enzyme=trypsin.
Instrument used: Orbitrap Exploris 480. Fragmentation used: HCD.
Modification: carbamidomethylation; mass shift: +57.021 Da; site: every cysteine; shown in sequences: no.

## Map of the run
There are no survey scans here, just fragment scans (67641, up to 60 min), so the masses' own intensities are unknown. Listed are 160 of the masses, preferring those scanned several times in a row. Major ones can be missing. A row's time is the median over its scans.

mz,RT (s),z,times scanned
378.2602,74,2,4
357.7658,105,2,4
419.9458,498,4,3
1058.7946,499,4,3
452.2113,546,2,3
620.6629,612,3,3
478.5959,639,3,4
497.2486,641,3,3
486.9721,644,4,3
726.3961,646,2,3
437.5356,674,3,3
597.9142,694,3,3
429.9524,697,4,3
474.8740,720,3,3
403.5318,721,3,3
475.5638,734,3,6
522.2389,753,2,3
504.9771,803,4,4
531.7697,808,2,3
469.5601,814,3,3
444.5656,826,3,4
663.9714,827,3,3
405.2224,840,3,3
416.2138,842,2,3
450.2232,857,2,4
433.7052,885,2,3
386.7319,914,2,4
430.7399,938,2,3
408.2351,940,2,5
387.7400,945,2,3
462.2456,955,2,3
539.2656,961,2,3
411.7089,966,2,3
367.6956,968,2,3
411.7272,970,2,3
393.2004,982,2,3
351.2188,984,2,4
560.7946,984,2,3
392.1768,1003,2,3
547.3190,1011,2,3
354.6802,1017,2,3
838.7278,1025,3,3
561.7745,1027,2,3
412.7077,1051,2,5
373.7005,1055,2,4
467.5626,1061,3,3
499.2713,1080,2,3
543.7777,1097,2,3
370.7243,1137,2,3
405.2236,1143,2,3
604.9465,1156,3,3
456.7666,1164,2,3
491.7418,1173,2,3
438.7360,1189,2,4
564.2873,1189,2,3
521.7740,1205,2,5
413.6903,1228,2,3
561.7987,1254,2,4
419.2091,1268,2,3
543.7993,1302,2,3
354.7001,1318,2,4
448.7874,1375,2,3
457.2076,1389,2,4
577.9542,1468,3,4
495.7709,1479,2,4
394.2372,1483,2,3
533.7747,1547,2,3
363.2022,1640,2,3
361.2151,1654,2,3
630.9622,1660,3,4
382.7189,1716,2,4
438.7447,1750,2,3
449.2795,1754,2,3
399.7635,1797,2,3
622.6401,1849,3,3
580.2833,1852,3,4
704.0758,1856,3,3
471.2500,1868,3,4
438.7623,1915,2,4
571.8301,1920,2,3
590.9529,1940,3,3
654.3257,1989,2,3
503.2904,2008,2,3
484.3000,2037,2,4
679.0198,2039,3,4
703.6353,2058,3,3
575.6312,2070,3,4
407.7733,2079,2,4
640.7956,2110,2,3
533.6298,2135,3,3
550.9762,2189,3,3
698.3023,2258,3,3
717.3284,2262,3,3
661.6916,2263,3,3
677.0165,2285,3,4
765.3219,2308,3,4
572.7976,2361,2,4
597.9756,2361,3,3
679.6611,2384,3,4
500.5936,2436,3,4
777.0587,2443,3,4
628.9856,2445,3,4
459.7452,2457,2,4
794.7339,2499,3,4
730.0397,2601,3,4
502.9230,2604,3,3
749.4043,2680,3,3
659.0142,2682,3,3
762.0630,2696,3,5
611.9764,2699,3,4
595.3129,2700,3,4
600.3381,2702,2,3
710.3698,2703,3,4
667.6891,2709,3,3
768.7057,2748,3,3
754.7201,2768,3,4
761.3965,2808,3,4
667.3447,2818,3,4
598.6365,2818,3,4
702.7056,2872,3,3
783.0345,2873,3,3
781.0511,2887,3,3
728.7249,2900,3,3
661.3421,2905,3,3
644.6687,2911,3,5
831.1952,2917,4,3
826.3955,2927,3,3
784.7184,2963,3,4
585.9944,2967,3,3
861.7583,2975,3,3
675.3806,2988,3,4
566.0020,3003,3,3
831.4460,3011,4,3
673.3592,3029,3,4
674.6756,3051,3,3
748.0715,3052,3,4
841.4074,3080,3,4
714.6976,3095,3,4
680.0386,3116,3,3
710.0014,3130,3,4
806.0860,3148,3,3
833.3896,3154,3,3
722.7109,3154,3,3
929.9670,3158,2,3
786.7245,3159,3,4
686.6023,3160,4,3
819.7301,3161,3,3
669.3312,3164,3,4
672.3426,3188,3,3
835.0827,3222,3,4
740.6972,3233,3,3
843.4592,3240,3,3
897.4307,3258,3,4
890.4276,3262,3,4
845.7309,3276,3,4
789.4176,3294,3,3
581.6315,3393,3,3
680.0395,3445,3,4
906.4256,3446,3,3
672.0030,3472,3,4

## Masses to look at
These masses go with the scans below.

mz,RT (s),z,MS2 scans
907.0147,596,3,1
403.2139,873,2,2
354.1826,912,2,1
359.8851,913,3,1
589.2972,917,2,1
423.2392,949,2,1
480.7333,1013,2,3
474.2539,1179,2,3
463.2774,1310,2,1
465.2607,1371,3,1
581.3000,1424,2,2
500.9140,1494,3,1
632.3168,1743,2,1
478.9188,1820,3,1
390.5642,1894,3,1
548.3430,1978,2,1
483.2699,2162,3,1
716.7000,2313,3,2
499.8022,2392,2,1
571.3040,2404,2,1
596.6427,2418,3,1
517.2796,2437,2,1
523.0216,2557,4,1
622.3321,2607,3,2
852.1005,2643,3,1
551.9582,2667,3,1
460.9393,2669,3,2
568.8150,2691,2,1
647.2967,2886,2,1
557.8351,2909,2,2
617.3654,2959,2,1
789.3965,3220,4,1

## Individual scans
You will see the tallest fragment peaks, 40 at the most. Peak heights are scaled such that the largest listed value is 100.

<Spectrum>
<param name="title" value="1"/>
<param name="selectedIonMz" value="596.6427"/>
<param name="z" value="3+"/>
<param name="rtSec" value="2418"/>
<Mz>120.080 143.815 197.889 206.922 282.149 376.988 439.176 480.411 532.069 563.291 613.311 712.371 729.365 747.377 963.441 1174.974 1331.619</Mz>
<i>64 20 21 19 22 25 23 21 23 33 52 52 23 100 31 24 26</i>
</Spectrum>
Assigned peaks: 563.291 is y5+, 282.149 is y5++, 747.377 is y7+, 963.441 is y9+, 613.311 is b6+, 712.371 is b7+, 729.365 is y7-H2O+, 120.080 is imm. F
Best match: HGIGTFVLDTPSPSGFR - 90%

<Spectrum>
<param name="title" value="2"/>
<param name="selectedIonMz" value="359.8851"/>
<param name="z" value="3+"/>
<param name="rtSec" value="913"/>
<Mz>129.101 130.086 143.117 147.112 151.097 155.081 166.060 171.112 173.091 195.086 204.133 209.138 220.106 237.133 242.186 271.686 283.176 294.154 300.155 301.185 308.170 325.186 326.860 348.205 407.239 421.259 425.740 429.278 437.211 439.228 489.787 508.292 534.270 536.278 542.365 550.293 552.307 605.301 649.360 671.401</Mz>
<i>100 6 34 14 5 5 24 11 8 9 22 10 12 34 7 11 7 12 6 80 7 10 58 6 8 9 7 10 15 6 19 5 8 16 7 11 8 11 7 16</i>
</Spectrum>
Assigned peaks: 147.112 is y1+, 204.133 is y2+, 301.185 is y3+, 151.097 is y3++, 429.278 is y4+, 542.365 is y5+, 271.686 is y5++, 671.401 is y6+, 421.259 is y8++, 489.787 is y9++, 326.860 is y9+++, 237.133 is b2+, 294.154 is b3+, 407.239 is b4+, 536.278 is b5+, 649.360 is b6+, 325.186 is b6++, 129.101 is y1-H2O+, 130.086 is y1-NH3+, 283.176 is y3-H2O+, 209.138 is a2+, 143.117 is GI-CO internal, 155.081 is PG internal, 171.112 is GI internal, 195.086 is HG internal, 242.186 is LK internal, 300.155 is GIE internal, 308.170 is HGI internal, 437.211 is HGIE internal
Best match: VHGIELKPGK - 99%

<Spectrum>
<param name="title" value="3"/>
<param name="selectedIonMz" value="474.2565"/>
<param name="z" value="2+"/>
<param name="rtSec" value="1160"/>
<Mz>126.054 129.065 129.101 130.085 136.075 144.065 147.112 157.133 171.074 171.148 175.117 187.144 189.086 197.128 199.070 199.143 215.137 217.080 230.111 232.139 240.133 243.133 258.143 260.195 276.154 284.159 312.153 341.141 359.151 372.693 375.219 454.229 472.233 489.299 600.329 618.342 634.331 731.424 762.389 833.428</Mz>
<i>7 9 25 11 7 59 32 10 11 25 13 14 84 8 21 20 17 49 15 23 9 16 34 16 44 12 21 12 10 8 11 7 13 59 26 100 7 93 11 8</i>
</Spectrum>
Assigned peaks: 147.112 is y1+, 260.195 is y2+, 489.299 is y4+, 618.342 is y5+, 731.424 is y6+, 217.080 is b2+, 129.101 is y1-H2O+, 130.085 is y1-NH3+, 600.329 is y5-H2O+, 199.070 is b2-H2O+, 312.153 is b3-H2O+, 189.086 is a2+, 187.144 is TL-CO internal, 197.128 is TL-H2O internal, 215.137 is TL internal, 230.111 is TQ internal, 243.133 is LE internal, 341.141 is ETQ-H2O internal, 359.151 is ETQ internal, 472.233 is LETQ internal
Best match: DTLETQIK - 98%

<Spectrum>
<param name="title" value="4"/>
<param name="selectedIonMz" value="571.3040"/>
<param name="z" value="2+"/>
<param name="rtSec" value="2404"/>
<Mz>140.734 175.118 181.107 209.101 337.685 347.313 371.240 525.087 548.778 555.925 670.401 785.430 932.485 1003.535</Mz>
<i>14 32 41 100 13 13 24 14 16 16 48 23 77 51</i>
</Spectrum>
Assigned peaks: 175.118 is y1+, 371.240 is y3+, 670.401 is y5+, 785.430 is y6+, 932.485 is y7+, 1003.535 is y8+, 209.101 is b2+, 181.107 is a2+
Best match: HAFDWLPVR via the M+1 peak - 99%

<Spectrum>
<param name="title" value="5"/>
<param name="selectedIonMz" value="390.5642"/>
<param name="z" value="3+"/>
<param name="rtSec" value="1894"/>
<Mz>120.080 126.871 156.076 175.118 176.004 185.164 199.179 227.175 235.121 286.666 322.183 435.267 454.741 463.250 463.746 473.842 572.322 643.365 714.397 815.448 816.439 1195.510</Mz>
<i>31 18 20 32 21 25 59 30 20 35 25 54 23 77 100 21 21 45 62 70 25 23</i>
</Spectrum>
Assigned peaks: 175.118 is y1+, 322.183 is y2+, 435.267 is y3+, 572.322 is y4+, 286.666 is y4++, 643.365 is y5+, 714.397 is y6+, 815.448 is y7+, 227.175 is b2+, 463.250 is y8-H2O++, 463.746 is y8-NH3++, 199.179 is a2+, 120.080 is imm. F
Best match: LLQTAAHLFR - 99%

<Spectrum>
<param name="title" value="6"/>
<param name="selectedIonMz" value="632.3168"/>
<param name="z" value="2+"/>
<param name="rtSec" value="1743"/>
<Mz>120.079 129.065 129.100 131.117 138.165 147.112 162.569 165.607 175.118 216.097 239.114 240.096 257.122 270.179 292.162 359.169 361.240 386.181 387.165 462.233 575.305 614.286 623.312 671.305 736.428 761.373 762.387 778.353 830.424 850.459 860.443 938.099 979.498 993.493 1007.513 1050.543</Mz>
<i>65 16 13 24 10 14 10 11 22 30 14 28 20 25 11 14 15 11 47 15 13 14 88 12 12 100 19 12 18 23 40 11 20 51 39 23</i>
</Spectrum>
Assigned peaks: 175.118 is y1+, 462.233 is y4+, 575.305 is y5+, 761.373 is y7+, 860.443 is y8+, 1007.513 is y9+, 257.122 is b2+, 239.114 is b2-H2O+, 240.096 is b2-NH3+, 386.181 is b3-H2O+, 387.165 is b3-NH3+, 671.305 is b6-H2O+, 623.312 is parent-H2O++, 120.079 is imm. F
Best match: QQFVGELTGER - 90%

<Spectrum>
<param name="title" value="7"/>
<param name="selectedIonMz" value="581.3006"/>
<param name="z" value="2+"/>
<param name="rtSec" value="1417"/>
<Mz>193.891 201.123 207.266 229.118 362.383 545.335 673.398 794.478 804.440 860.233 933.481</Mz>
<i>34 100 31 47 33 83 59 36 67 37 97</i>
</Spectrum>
Assigned peaks: 545.335 is y5+, 673.398 is y6+, 804.440 is y7+, 933.481 is y8+, 229.118 is b2+, 201.123 is a2+
Best match: EVEMQTVAVR - 90%

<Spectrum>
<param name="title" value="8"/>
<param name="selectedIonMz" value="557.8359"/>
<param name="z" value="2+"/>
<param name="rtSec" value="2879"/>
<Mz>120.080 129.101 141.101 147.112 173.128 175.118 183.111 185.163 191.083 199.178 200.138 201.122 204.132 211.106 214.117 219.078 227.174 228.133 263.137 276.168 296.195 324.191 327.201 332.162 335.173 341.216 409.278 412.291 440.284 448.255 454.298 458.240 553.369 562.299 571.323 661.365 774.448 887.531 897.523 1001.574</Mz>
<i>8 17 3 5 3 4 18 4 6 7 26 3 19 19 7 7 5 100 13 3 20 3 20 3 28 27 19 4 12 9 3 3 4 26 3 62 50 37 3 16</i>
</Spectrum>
Assigned peaks: 147.112 is y1+, 204.132 is y2+, 335.173 is y3+, 448.255 is y4+, 562.299 is y5+, 661.365 is y6+, 774.448 is y7+, 887.531 is y8+, 1001.574 is y9+, 228.133 is b2+, 341.216 is b3+, 454.298 is b4+, 553.369 is b5+, 129.101 is y1-H2O+, 211.106 is b2-NH3+, 324.191 is b3-NH3+, 200.138 is a2+, 199.178 is LL-CO internal, 214.117 is VN internal, 227.174 is LL internal, 327.201 is LVN internal, 440.284 is NLLV internal, 458.240 is VNIM internal
Best match: LNLLVNIMGK - 99%

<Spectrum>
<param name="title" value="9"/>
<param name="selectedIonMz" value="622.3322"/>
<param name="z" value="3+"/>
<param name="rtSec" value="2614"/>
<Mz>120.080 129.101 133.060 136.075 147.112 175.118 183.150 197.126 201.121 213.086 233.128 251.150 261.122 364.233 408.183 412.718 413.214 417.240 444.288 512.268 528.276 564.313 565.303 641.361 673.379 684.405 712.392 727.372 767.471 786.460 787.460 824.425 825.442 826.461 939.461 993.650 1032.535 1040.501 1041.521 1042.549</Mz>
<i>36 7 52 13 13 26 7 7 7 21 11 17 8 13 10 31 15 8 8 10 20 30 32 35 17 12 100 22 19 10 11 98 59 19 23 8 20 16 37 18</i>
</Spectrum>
Assigned peaks: 175.118 is y1+, 417.240 is y3+, 564.313 is y4+, 727.372 is y5+, 824.425 is y6+, 412.718 is y6++, 939.461 is y7+, 1040.501 is y8+, 528.276 is b4+, 641.361 is b5+, 712.392 is b6+, 512.268 is b9-H2O++, 684.405 is a6+, 213.086 is DP internal, 233.128 is PY-CO internal, 261.122 is PY internal, 120.080 is imm. F, 136.075 is imm. Y
Best match: RLEEIALTDPYFIER - 99%

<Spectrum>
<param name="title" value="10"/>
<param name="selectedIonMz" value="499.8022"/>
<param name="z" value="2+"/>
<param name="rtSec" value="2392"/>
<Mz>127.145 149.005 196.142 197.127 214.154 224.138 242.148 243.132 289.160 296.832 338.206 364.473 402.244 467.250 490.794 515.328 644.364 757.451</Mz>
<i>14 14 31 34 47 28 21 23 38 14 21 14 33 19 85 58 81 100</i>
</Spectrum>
Assigned peaks: 289.160 is y3+, 402.244 is y4+, 515.328 is y5+, 644.364 is y6+, 757.451 is y7+, 242.148 is b2+, 224.138 is b2-H2O+, 338.206 is b3-NH3+, 467.250 is b4-NH3+, 214.154 is a2+, 490.794 is parent-H2O++, 243.132 is IE internal
Best match: QLIELLGGR - 99%

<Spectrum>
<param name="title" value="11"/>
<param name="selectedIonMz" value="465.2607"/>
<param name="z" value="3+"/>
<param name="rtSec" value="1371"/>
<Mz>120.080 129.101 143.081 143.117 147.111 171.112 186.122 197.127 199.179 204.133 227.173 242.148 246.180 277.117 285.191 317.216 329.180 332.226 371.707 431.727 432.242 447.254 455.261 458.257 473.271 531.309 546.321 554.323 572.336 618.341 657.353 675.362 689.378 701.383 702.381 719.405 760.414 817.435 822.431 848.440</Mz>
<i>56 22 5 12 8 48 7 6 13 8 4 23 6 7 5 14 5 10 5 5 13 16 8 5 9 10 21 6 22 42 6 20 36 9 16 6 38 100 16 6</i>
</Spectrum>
Assigned peaks: 147.111 is y1+, 332.226 is y3+, 447.254 is y4+, 546.321 is y5+, 675.362 is y6+, 822.431 is y7+, 186.122 is b2+, 473.271 is b5+, 572.336 is b6+, 719.405 is b7+, 848.440 is b8+, 129.101 is y1-H2O+, 657.353 is y6-H2O+, 329.180 is y6-H2O++, 455.261 is b5-H2O+, 554.323 is b6-H2O+, 702.381 is b7-NH3+, 120.080 is imm. F
Best match: KGSISVFEVDGKK - 99%
Further peaks fit a co-eluting peptide: LGAASVDLGK, 2+, precursor 465.77. Ions: 171.112 is b2+, 204.133 is y2+, 242.148 is b3+, 317.216 is y3+, 432.242 is y4+, 531.309 is y5+, 618.341 is y6+, 689.378 is y7+, 760.414 is y8+, 817.435 is y9+

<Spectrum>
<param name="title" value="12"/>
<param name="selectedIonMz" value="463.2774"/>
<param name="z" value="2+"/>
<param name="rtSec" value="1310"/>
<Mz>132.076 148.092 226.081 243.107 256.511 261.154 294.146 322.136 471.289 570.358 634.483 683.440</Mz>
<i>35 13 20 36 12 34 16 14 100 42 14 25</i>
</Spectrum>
Assigned peaks: 261.154 is y2+, 471.289 is y4+, 570.358 is y5+, 683.440 is y6+, 243.107 is b2+, 226.081 is b2-NH3+
Best match: NQLVPINK - 99%

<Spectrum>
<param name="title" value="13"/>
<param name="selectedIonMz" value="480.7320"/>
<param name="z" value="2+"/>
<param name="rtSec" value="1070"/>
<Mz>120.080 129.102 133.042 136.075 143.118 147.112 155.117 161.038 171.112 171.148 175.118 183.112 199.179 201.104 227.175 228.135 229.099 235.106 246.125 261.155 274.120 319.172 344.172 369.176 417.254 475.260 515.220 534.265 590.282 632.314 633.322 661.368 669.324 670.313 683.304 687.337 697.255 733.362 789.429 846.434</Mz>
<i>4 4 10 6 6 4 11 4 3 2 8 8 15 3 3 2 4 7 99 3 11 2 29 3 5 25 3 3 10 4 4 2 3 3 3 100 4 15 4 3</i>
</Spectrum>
Assigned peaks: 175.118 is y1+, 319.172 is y3+, 475.260 is y5+, 590.282 is y6+, 687.337 is y7+, 344.172 is y7++, 274.120 is b2+, 669.324 is y7-H2O+, 670.313 is y7-NH3+, 133.042 is a1+, 246.125 is a2+, 369.176 is PDGV internal
Best match: CLPDGVGSR - 85%

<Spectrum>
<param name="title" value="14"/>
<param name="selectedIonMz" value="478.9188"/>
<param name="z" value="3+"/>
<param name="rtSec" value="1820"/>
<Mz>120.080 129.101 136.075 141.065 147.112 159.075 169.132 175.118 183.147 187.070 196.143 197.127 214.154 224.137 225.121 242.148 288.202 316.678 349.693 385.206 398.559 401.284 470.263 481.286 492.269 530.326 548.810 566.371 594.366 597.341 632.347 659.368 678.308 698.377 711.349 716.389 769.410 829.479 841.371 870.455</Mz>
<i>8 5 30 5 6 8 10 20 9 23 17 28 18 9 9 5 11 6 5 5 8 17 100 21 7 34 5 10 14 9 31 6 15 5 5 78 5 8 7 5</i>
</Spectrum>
Assigned peaks: 147.112 is y1+, 678.308 is y6+, 841.371 is y7+, 481.286 is b4+, 594.366 is b5+, 129.101 is y1-H2O+, 175.118 is b3-H2O++, 566.371 is a5+, 136.075 is imm. Y
Best match: RPLNIYGDVEMK - 90%

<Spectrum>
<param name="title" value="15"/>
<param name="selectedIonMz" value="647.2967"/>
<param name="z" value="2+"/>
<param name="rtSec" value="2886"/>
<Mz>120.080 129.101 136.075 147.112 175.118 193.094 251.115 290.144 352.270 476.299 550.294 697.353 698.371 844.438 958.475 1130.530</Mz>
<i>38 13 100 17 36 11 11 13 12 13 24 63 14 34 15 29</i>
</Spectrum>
Assigned peaks: 175.118 is y1+, 290.144 is y2+, 550.294 is y4+, 697.353 is y5+, 844.438 is y6+, 958.475 is y7+, 1130.530 is y9+, 193.094 is a2+, 120.080 is imm. F, 136.075 is imm. Y
Best match: YGDNFFFLDR - 99%

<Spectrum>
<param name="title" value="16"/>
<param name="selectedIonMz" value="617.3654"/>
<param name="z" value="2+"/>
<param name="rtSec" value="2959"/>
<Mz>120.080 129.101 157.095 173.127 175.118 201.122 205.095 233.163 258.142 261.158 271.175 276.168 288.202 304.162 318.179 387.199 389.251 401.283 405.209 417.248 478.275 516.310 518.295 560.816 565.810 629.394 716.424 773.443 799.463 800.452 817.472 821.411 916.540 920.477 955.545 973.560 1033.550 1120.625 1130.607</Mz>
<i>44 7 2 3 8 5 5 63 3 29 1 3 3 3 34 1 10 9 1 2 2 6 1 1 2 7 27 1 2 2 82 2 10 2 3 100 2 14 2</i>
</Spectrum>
Assigned peaks: 175.118 is y1+, 288.202 is y2+, 401.283 is y3+, 516.310 is y4+, 629.394 is y5+, 716.424 is y6+, 817.472 is y7+, 916.540 is y8+, 973.560 is y9+, 1120.625 is y10+, 560.816 is y10++, 261.158 is b2+, 318.179 is b3+, 417.248 is b4+, 518.295 is b5+, 271.175 is y2-NH3+, 799.463 is y7-H2O+, 800.452 is y7-NH3+, 955.545 is y9-H2O+, 478.275 is y9-H2O++, 233.163 is a2+, 389.251 is a4+, 129.101 is GV-CO internal, 157.095 is GV internal, 173.127 is VT-CO internal, 201.122 is VT internal, 205.095 is FG internal, 258.142 is GVT internal, 304.162 is FGV internal, 405.209 is FGVT internal, 120.080 is imm. F
Best match: LFGVTSLDIIR - 99%

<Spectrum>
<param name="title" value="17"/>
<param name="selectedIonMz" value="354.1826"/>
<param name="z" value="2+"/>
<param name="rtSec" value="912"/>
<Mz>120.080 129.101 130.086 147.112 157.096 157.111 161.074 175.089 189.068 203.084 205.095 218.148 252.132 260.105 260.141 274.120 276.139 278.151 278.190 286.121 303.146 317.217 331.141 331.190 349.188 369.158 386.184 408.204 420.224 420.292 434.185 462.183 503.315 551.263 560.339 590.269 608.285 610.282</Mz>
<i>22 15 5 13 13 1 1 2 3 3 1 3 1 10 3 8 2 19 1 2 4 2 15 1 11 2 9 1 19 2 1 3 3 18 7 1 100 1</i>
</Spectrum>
Assigned peaks: 147.112 is y1+, 278.151 is y2+, 349.188 is y3+, 420.224 is y4+, 551.263 is y5+, 276.139 is y5++, 608.285 is y6+, 157.096 is b2+, 130.086 is y1-NH3+, 129.101 is a2+, 260.141 is a3+, 161.074 is GM-CO internal, 175.089 is MA-CO internal, 189.068 is GM internal, 203.084 is MA internal, 260.105 is GMA internal, 274.120 is MAA internal, 331.141 is GMAA internal
Best match: VGMAAMK - 99%

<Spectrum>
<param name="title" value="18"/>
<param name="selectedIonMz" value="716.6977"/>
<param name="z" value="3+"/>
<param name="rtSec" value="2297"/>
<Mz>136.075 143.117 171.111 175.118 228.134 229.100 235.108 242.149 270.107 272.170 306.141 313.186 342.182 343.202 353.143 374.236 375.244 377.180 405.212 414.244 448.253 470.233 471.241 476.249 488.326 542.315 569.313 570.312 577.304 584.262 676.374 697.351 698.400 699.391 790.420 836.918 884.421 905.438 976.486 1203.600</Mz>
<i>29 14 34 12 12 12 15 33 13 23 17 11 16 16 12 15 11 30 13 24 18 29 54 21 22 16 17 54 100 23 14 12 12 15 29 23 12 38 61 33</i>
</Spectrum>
Assigned peaks: 175.118 is y1+, 272.170 is y2+, 343.202 is y3+, 414.244 is y4+, 577.304 is y5+, 676.374 is y6+, 790.420 is y7+, 905.438 is y8+, 976.486 is y9+, 1203.600 is y11+, 836.918 is y16++, 171.111 is b2+, 242.149 is b3+, 405.212 is b4+, 476.249 is b5+, 143.117 is a2+, 448.253 is a5+, 228.134 is NL internal, 235.108 is AY internal, 270.107 is PGD internal, 306.141 is AAY internal, 377.180 is NVY internal, 584.262 is PGDTVN internal, 136.075 is imm. Y
Best match: VAAYAPGDTVNLADNVYAAPR - 99%

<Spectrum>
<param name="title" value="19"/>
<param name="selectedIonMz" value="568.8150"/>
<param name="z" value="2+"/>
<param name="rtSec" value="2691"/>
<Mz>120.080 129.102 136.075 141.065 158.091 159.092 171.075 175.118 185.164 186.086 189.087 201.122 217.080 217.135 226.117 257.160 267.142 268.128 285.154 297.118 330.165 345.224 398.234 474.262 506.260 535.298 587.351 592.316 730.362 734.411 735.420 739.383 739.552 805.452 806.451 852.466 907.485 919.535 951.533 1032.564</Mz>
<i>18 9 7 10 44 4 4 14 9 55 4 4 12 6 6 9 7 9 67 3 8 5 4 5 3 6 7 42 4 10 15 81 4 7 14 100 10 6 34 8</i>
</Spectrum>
Assigned peaks: 175.118 is y1+, 535.298 is y4+, 592.316 is y5+, 739.383 is y6+, 852.466 is y7+, 951.533 is y8+, 186.086 is b2+, 285.154 is b3+, 398.234 is b4+, 267.142 is b3-H2O+, 268.128 is b3-NH3+, 158.091 is a2+, 257.160 is a3+, 120.080 is imm. F, 159.092 is a2+ M+1
Best match: NAVLFGFNVR - 99%

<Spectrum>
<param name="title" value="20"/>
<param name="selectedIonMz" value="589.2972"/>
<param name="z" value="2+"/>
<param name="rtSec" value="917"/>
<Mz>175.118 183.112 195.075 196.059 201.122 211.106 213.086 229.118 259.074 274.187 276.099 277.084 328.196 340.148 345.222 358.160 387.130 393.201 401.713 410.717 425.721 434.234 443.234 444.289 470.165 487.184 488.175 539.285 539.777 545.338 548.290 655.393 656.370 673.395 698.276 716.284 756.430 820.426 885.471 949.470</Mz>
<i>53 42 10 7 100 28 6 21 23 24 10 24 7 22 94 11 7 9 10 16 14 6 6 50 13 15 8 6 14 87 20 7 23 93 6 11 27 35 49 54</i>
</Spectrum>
Relative to scan 7, this peptide measures about 15.99 Da heavier. Shared peaks include that scan's b2+, y5+ and y6+. Moved by the same mass: scan 7's y7+ to 820.426, y8+ to 949.470.
Assigned peaks: 175.118 is y1+, 274.187 is y2+, 345.222 is y3+, 444.289 is y4+, 545.338 is y5+, 673.395 is y6+, 820.426 is y7+, 410.717 is y7++, 949.470 is y8+, 229.118 is b2+, 358.160 is b3+, 328.196 is y3-NH3+, 655.393 is y6-H2O+, 656.370 is y6-NH3+, 756.430 is y7-CH4SO+, 401.713 is y7-H2O++, 885.471 is y8-CH4SO+, 211.106 is b2-H2O+, 340.148 is b3-H2O+, 487.184 is b4-H2O+, 716.284 is b6-H2O+, 201.122 is a2+, 259.074 is EM(ox)-H2O internal, 276.099 is M(ox)Q internal, 277.084 is EM(ox) internal
Best match: EVEM(ox)QTVAVR - 99%

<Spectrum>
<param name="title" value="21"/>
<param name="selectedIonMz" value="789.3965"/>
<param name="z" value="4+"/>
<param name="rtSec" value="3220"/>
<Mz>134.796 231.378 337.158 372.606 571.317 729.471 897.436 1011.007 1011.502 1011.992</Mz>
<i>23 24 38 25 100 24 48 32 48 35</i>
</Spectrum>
Assigned peaks: 571.317 is y5+, 897.436 is y16++, 1011.007 is y18++, 337.158 is b3+, 1011.502 is y18++ M+1
Best match: AHQPINTDGSINLEAWLDHAVSVDPALDR - 60%

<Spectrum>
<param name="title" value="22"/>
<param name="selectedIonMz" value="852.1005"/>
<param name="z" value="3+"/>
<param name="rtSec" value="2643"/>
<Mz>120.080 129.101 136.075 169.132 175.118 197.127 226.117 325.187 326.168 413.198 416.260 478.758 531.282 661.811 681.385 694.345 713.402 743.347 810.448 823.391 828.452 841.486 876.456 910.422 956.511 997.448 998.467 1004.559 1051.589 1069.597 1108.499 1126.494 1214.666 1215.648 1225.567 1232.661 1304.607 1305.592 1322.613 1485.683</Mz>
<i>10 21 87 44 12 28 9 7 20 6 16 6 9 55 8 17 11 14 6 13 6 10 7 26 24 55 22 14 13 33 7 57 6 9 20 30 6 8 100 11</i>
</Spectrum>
Assigned peaks: 175.118 is y1+, 416.260 is y3+, 531.282 is y4+, 694.345 is y5+, 823.391 is y6+, 910.422 is y7+, 997.448 is y8+, 1126.494 is y9+, 1225.567 is y10+, 1322.613 is y11+, 661.811 is y11++, 1485.683 is y12+, 743.347 is y12++, 681.385 is b6+, 828.452 is b7+, 956.511 is b9+, 478.758 is b9++, 1069.597 is b10+, 1232.661 is b11+, 1108.499 is y9-H2O+, 1304.607 is y11-H2O+, 1305.592 is y11-NH3+, 810.448 is b7-H2O+, 1051.589 is b10-H2O+, 1214.666 is b11-H2O+, 1215.648 is b11-NH3+, 169.132 is PV-CO internal, 197.127 is PV internal, 226.117 is PQ internal, 325.187 is PQV internal, 326.168 is PVE internal, 413.198 is PVES internal, 120.080 is imm. F, 136.075 is imm. Y
Best match: EVKPQVFAGLYPVESSEYDQLR - 99%

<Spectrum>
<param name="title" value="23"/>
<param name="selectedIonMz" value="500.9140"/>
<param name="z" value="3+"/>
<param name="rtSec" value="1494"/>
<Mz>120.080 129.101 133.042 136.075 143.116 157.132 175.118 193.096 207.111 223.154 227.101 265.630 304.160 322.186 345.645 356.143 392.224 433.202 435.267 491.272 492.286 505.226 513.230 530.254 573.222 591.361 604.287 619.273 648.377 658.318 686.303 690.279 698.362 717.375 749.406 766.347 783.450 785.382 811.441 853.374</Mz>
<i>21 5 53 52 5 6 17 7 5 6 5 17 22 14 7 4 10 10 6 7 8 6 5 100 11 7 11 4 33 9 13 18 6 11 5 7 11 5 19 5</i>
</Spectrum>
Assigned peaks: 175.118 is y1+, 304.160 is y2+, 433.202 is y3+, 530.254 is y4+, 265.630 is y4++, 690.279 is y5+, 345.645 is y5++, 505.226 is y8++, 322.186 is b3+, 435.267 is b4+, 492.286 is b5+, 591.361 is b6+, 648.377 is b7+, 811.441 is b8+, 513.230 is y4-NH3+, 157.132 is a2+, 783.450 is a8+, 227.101 is PE internal, 356.143 is PEE internal, 133.042 is imm. C(cam), 136.075 is imm. Y
Best match: IAHLGVGYCPEER - 99%

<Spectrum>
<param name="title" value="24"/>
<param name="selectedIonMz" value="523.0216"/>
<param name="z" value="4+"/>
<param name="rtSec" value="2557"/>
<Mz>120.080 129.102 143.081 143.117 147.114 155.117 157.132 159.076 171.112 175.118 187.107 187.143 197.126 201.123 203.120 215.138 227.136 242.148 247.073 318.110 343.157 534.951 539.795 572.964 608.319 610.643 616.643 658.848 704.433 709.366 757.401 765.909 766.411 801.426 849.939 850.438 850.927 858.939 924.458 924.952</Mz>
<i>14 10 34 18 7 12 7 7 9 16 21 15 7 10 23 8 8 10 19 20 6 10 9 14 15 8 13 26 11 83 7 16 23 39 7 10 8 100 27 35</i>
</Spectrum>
Assigned peaks: 175.118 is y1+, 539.795 is y8++, 608.319 is y9++, 658.848 is y10++, 709.366 is y11++, 765.909 is y12++, 801.426 is y13++, 858.939 is y14++, 572.964 is y14+++, 924.458 is y15++, 616.643 is y15+++, 143.081 is b2+, 242.148 is b3+, 757.401 is y6-H2O+, 849.939 is y14-H2O++, 143.117 is AV-CO internal, 171.112 is AV internal, 187.143 is LT-CO internal, 197.126 is LT-H2O internal, 215.138 is LT internal, 247.073 is MD internal, 318.110 is MDA internal, 120.080 is imm. F, 766.411 is y12++ M+1, 850.438 is y14-H2O++ M+1, 924.952 is y15++ M+1
Best match: AAVMDALTTHFRPEFINR - 99%

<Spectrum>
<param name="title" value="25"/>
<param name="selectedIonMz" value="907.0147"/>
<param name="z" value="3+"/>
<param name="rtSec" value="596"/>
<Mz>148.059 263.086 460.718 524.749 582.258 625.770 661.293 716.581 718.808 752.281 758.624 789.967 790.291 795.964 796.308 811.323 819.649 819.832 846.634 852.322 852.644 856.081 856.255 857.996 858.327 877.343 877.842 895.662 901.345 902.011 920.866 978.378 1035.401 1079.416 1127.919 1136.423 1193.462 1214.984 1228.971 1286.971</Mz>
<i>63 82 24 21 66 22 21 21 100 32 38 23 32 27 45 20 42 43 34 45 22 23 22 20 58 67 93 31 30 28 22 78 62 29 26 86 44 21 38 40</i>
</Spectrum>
Assigned peaks: 148.059 is y1+, 263.086 is y2+, 460.718 is b7++, 524.749 is b9++, 582.258 is b10++, 625.770 is b11++, 661.293 is b12++, 718.808 is b13++, 819.832 is b15++, 877.343 is b16++, 920.866 is b17++, 978.378 is b18++, 1035.401 is b19++, 1136.423 is b21++, 1193.462 is b22++, 1228.971 is b23++, 811.323 is b15-NH3++, 1127.919 is b21-NH3++, 901.345 is parent-NH3+++, 877.842 is b16++ M+1
Best match: RDRPEHEGADSADSDDSDNSDNADE - 99%

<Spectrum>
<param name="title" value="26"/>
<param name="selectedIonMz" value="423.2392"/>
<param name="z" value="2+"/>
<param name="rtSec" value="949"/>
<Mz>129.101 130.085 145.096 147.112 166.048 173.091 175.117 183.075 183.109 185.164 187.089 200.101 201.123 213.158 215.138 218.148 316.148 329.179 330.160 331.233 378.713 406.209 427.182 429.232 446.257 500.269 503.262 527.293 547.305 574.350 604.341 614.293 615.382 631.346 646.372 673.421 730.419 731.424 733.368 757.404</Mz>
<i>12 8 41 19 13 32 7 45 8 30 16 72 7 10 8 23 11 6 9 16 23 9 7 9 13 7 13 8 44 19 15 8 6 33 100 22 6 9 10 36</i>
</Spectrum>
Assigned peaks: 147.112 is y1+, 218.148 is y2+, 331.233 is y3+, 446.257 is y4+, 547.305 is y5+, 646.372 is y6+, 200.101 is b2+, 129.101 is y1-H2O+, 130.085 is y1-NH3+, 201.123 is y2-NH3+, 429.232 is y4-NH3+, 757.404 is y7-NH3+, 378.713 is y7-H2O++, 183.075 is b2-NH3+, 316.148 is VTD internal, 329.179 is QVT internal
Best match: AQVTDLAK - 99%

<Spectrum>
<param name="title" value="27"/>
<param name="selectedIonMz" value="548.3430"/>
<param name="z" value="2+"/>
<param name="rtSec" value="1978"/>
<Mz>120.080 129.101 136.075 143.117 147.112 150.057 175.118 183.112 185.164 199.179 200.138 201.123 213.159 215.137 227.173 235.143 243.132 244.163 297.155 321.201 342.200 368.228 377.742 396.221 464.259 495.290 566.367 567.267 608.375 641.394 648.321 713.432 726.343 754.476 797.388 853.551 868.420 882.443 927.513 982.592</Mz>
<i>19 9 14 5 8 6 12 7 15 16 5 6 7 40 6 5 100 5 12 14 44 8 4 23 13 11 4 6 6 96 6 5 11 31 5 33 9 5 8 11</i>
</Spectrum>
Assigned peaks: 147.112 is y1+, 641.394 is y7+, 321.201 is y7++, 754.476 is y8+, 377.742 is y8++, 853.551 is y9+, 982.592 is y10+, 243.132 is b2+, 342.200 is b3+, 129.101 is y1-H2O+, 215.137 is a2+, 185.164 is VL-CO internal, 213.159 is VL internal, 297.155 is PAGA internal, 396.221 is PAGAV internal, 495.290 is PAGAVV internal
Best match: IEVLPAGAVVK - 85%

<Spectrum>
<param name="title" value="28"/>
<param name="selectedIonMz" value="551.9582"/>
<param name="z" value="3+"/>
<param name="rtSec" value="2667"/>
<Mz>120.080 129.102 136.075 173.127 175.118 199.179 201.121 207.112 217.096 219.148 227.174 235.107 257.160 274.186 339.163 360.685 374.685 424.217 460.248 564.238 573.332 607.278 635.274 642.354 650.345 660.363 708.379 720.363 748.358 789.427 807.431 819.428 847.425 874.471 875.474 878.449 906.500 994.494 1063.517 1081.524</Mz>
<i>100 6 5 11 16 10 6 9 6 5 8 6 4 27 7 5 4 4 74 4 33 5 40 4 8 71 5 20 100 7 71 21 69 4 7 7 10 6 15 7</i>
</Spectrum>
Assigned peaks: 175.118 is y1+, 274.186 is y2+, 460.248 is y4+, 573.332 is y5+, 660.363 is y6+, 807.431 is y7+, 906.500 is y8+, 564.238 is b4+, 635.274 is b5+, 748.358 is b6+, 374.685 is b6++, 847.425 is b7+, 424.217 is b7++, 994.494 is b8+, 1081.524 is b9+, 257.160 is y2-NH3+, 642.354 is y6-H2O+, 789.427 is y7-H2O+, 1063.517 is b9-H2O+, 607.278 is a5+, 720.363 is a6+, 819.428 is a7+, 173.127 is SL-CO internal, 201.121 is SL internal, 207.112 is YA-CO internal, 235.107 is YA internal, 120.080 is imm. F, 136.075 is imm. Y
Best match: ERDYALVFSLGEVR - 99%

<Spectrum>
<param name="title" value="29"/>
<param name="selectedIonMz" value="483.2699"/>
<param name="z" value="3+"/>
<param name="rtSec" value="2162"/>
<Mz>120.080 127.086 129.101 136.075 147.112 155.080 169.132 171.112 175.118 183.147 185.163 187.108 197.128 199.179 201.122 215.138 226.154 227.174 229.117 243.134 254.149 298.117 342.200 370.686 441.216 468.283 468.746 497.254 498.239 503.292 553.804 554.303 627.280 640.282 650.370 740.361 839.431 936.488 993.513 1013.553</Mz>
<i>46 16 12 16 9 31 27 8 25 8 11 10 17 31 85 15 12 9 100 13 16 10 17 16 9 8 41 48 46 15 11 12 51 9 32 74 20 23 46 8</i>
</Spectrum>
Assigned peaks: 175.118 is y1+, 441.216 is y3+, 498.239 is y4+, 627.280 is y5+, 740.361 is y6+, 370.686 is y6++, 839.431 is y7+, 936.488 is y8+, 468.746 is y8++, 993.513 is y9+, 497.254 is y9++, 553.804 is y10++, 229.117 is b2+, 342.200 is b3+, 201.122 is a2+, 127.086 is GP-CO internal, 155.080 is GP internal, 169.132 is PV-CO internal, 171.112 is LG internal, 197.128 is PV internal, 199.179 is LL-CO internal, 215.138 is EL-CO internal, 227.174 is LL internal, 243.134 is EL internal, 254.149 is GPV internal, 554.303 is y10++ M+1
Best match: VELLGPVLEGHER - 99%

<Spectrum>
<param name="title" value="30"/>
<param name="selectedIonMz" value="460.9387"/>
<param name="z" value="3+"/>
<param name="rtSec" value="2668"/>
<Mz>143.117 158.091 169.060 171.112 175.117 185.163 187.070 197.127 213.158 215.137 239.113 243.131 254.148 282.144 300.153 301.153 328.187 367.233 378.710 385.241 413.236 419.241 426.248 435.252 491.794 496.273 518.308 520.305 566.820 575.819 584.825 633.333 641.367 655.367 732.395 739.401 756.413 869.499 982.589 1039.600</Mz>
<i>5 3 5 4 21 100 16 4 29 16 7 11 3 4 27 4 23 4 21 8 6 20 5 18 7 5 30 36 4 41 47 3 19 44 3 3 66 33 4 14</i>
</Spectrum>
Assigned peaks: 175.117 is y1+, 419.241 is y3+, 518.308 is y4+, 655.367 is y5+, 328.187 is y5++, 756.413 is y6+, 378.710 is y6++, 869.499 is y7+, 435.252 is y7++, 982.589 is y8+, 491.794 is y8++, 1039.600 is y9+, 520.305 is y9++, 584.825 is y10++, 641.367 is y11++, 213.158 is b2+, 158.091 is y1-NH3+, 426.248 is y7-H2O++, 575.819 is y10-H2O++, 185.163 is a2+, 143.117 is GL-CO internal, 169.060 is EG-H2O internal, 171.112 is GL internal, 187.070 is EG internal, 197.127 is LT-H2O internal, 215.137 is LT internal, 239.113 is TH internal, 243.131 is LE internal, 282.144 is LEG-H2O internal, 300.153 is LEG internal, 385.241 is GLLT internal, 413.236 is LEGL internal
Best match: VLEGLLTHVMIR - 99%

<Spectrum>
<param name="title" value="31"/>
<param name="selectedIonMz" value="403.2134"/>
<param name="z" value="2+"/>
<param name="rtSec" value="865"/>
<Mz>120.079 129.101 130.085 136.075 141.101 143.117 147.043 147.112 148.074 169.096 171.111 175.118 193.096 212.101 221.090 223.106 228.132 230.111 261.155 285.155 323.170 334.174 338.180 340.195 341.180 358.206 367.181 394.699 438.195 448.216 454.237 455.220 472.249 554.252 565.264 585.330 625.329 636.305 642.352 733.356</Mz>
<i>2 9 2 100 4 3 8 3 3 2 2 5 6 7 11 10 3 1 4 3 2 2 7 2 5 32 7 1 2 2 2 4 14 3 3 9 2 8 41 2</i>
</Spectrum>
Assigned peaks: 147.112 is y1+, 261.155 is y2+, 358.206 is y3+, 472.249 is y4+, 585.330 is y5+, 642.352 is y6+, 221.090 is b2+, 334.174 is b3+, 448.216 is b4+, 129.101 is y1-H2O+, 130.085 is y1-NH3+, 340.195 is y3-H2O+, 341.180 is y3-NH3+, 454.237 is y4-H2O+, 455.220 is y4-NH3+, 625.329 is y6-NH3+, 193.096 is a2+, 394.699 is parent-NH3++, 143.117 is GI-CO internal, 171.111 is GI internal, 212.101 is NP internal, 228.132 is IN internal, 285.155 is GIN internal, 136.075 is imm. Y
Best match: YGINPNK - 99%

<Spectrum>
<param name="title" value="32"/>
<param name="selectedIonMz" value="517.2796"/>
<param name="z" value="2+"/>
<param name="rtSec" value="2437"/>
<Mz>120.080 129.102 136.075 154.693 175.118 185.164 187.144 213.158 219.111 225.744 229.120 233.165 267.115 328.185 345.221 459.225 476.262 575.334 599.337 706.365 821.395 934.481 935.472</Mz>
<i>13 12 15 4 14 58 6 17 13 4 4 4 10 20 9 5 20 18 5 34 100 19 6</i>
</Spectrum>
Assigned peaks: 175.118 is y1+, 345.221 is y3+, 476.262 is y4+, 575.334 is y5+, 706.365 is y6+, 821.395 is y7+, 934.481 is y8+, 213.158 is b2+, 328.185 is b3+, 459.225 is b4+, 185.164 is a2+
Best match: VLDMVMGLR - 99%

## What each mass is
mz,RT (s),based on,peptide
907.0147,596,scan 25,RDRPEHEGADSADSDDSDNSDNADE
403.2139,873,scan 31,YGINPNK
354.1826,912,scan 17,VGMAAMK
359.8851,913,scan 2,VHGIELKPGK
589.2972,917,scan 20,EVEM(ox)QTVAVR
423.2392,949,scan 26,AQVTDLAK
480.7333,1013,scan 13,CLPDGVGSR
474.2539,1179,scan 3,DTLETQIK
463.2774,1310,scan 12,NQLVPINK
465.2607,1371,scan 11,KGSISVFEVDGKK
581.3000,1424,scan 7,EVEMQTVAVR
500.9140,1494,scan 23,IAHLGVGYCPEER
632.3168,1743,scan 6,QQFVGELTGER
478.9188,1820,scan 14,RPLNIYGDVEMK
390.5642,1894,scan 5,LLQTAAHLFR
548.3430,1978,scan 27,IEVLPAGAVVK
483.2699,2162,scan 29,VELLGPVLEGHER
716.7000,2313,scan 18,VAAYAPGDTVNLADNVYAAPR
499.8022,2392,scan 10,QLIELLGGR
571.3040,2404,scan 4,HAFDWLPVR via the M+1 peak
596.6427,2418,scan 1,HGIGTFVLDTPSPSGFR
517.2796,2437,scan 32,VLDMVMGLR
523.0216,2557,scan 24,AAVMDALTTHFRPEFINR
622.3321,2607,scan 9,RLEEIALTDPYFIER
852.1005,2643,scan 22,EVKPQVFAGLYPVESSEYDQLR
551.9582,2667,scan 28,ERDYALVFSLGEVR
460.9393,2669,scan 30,VLEGLLTHVMIR
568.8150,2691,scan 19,NAVLFGFNVR
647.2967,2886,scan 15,YGDNFFFLDR
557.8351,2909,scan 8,LNLLVNIMGK
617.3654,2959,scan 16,LFGVTSLDIIR
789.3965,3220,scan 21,AHQPINTDGSINLEAWLDHAVSVDPALDR (uncertain)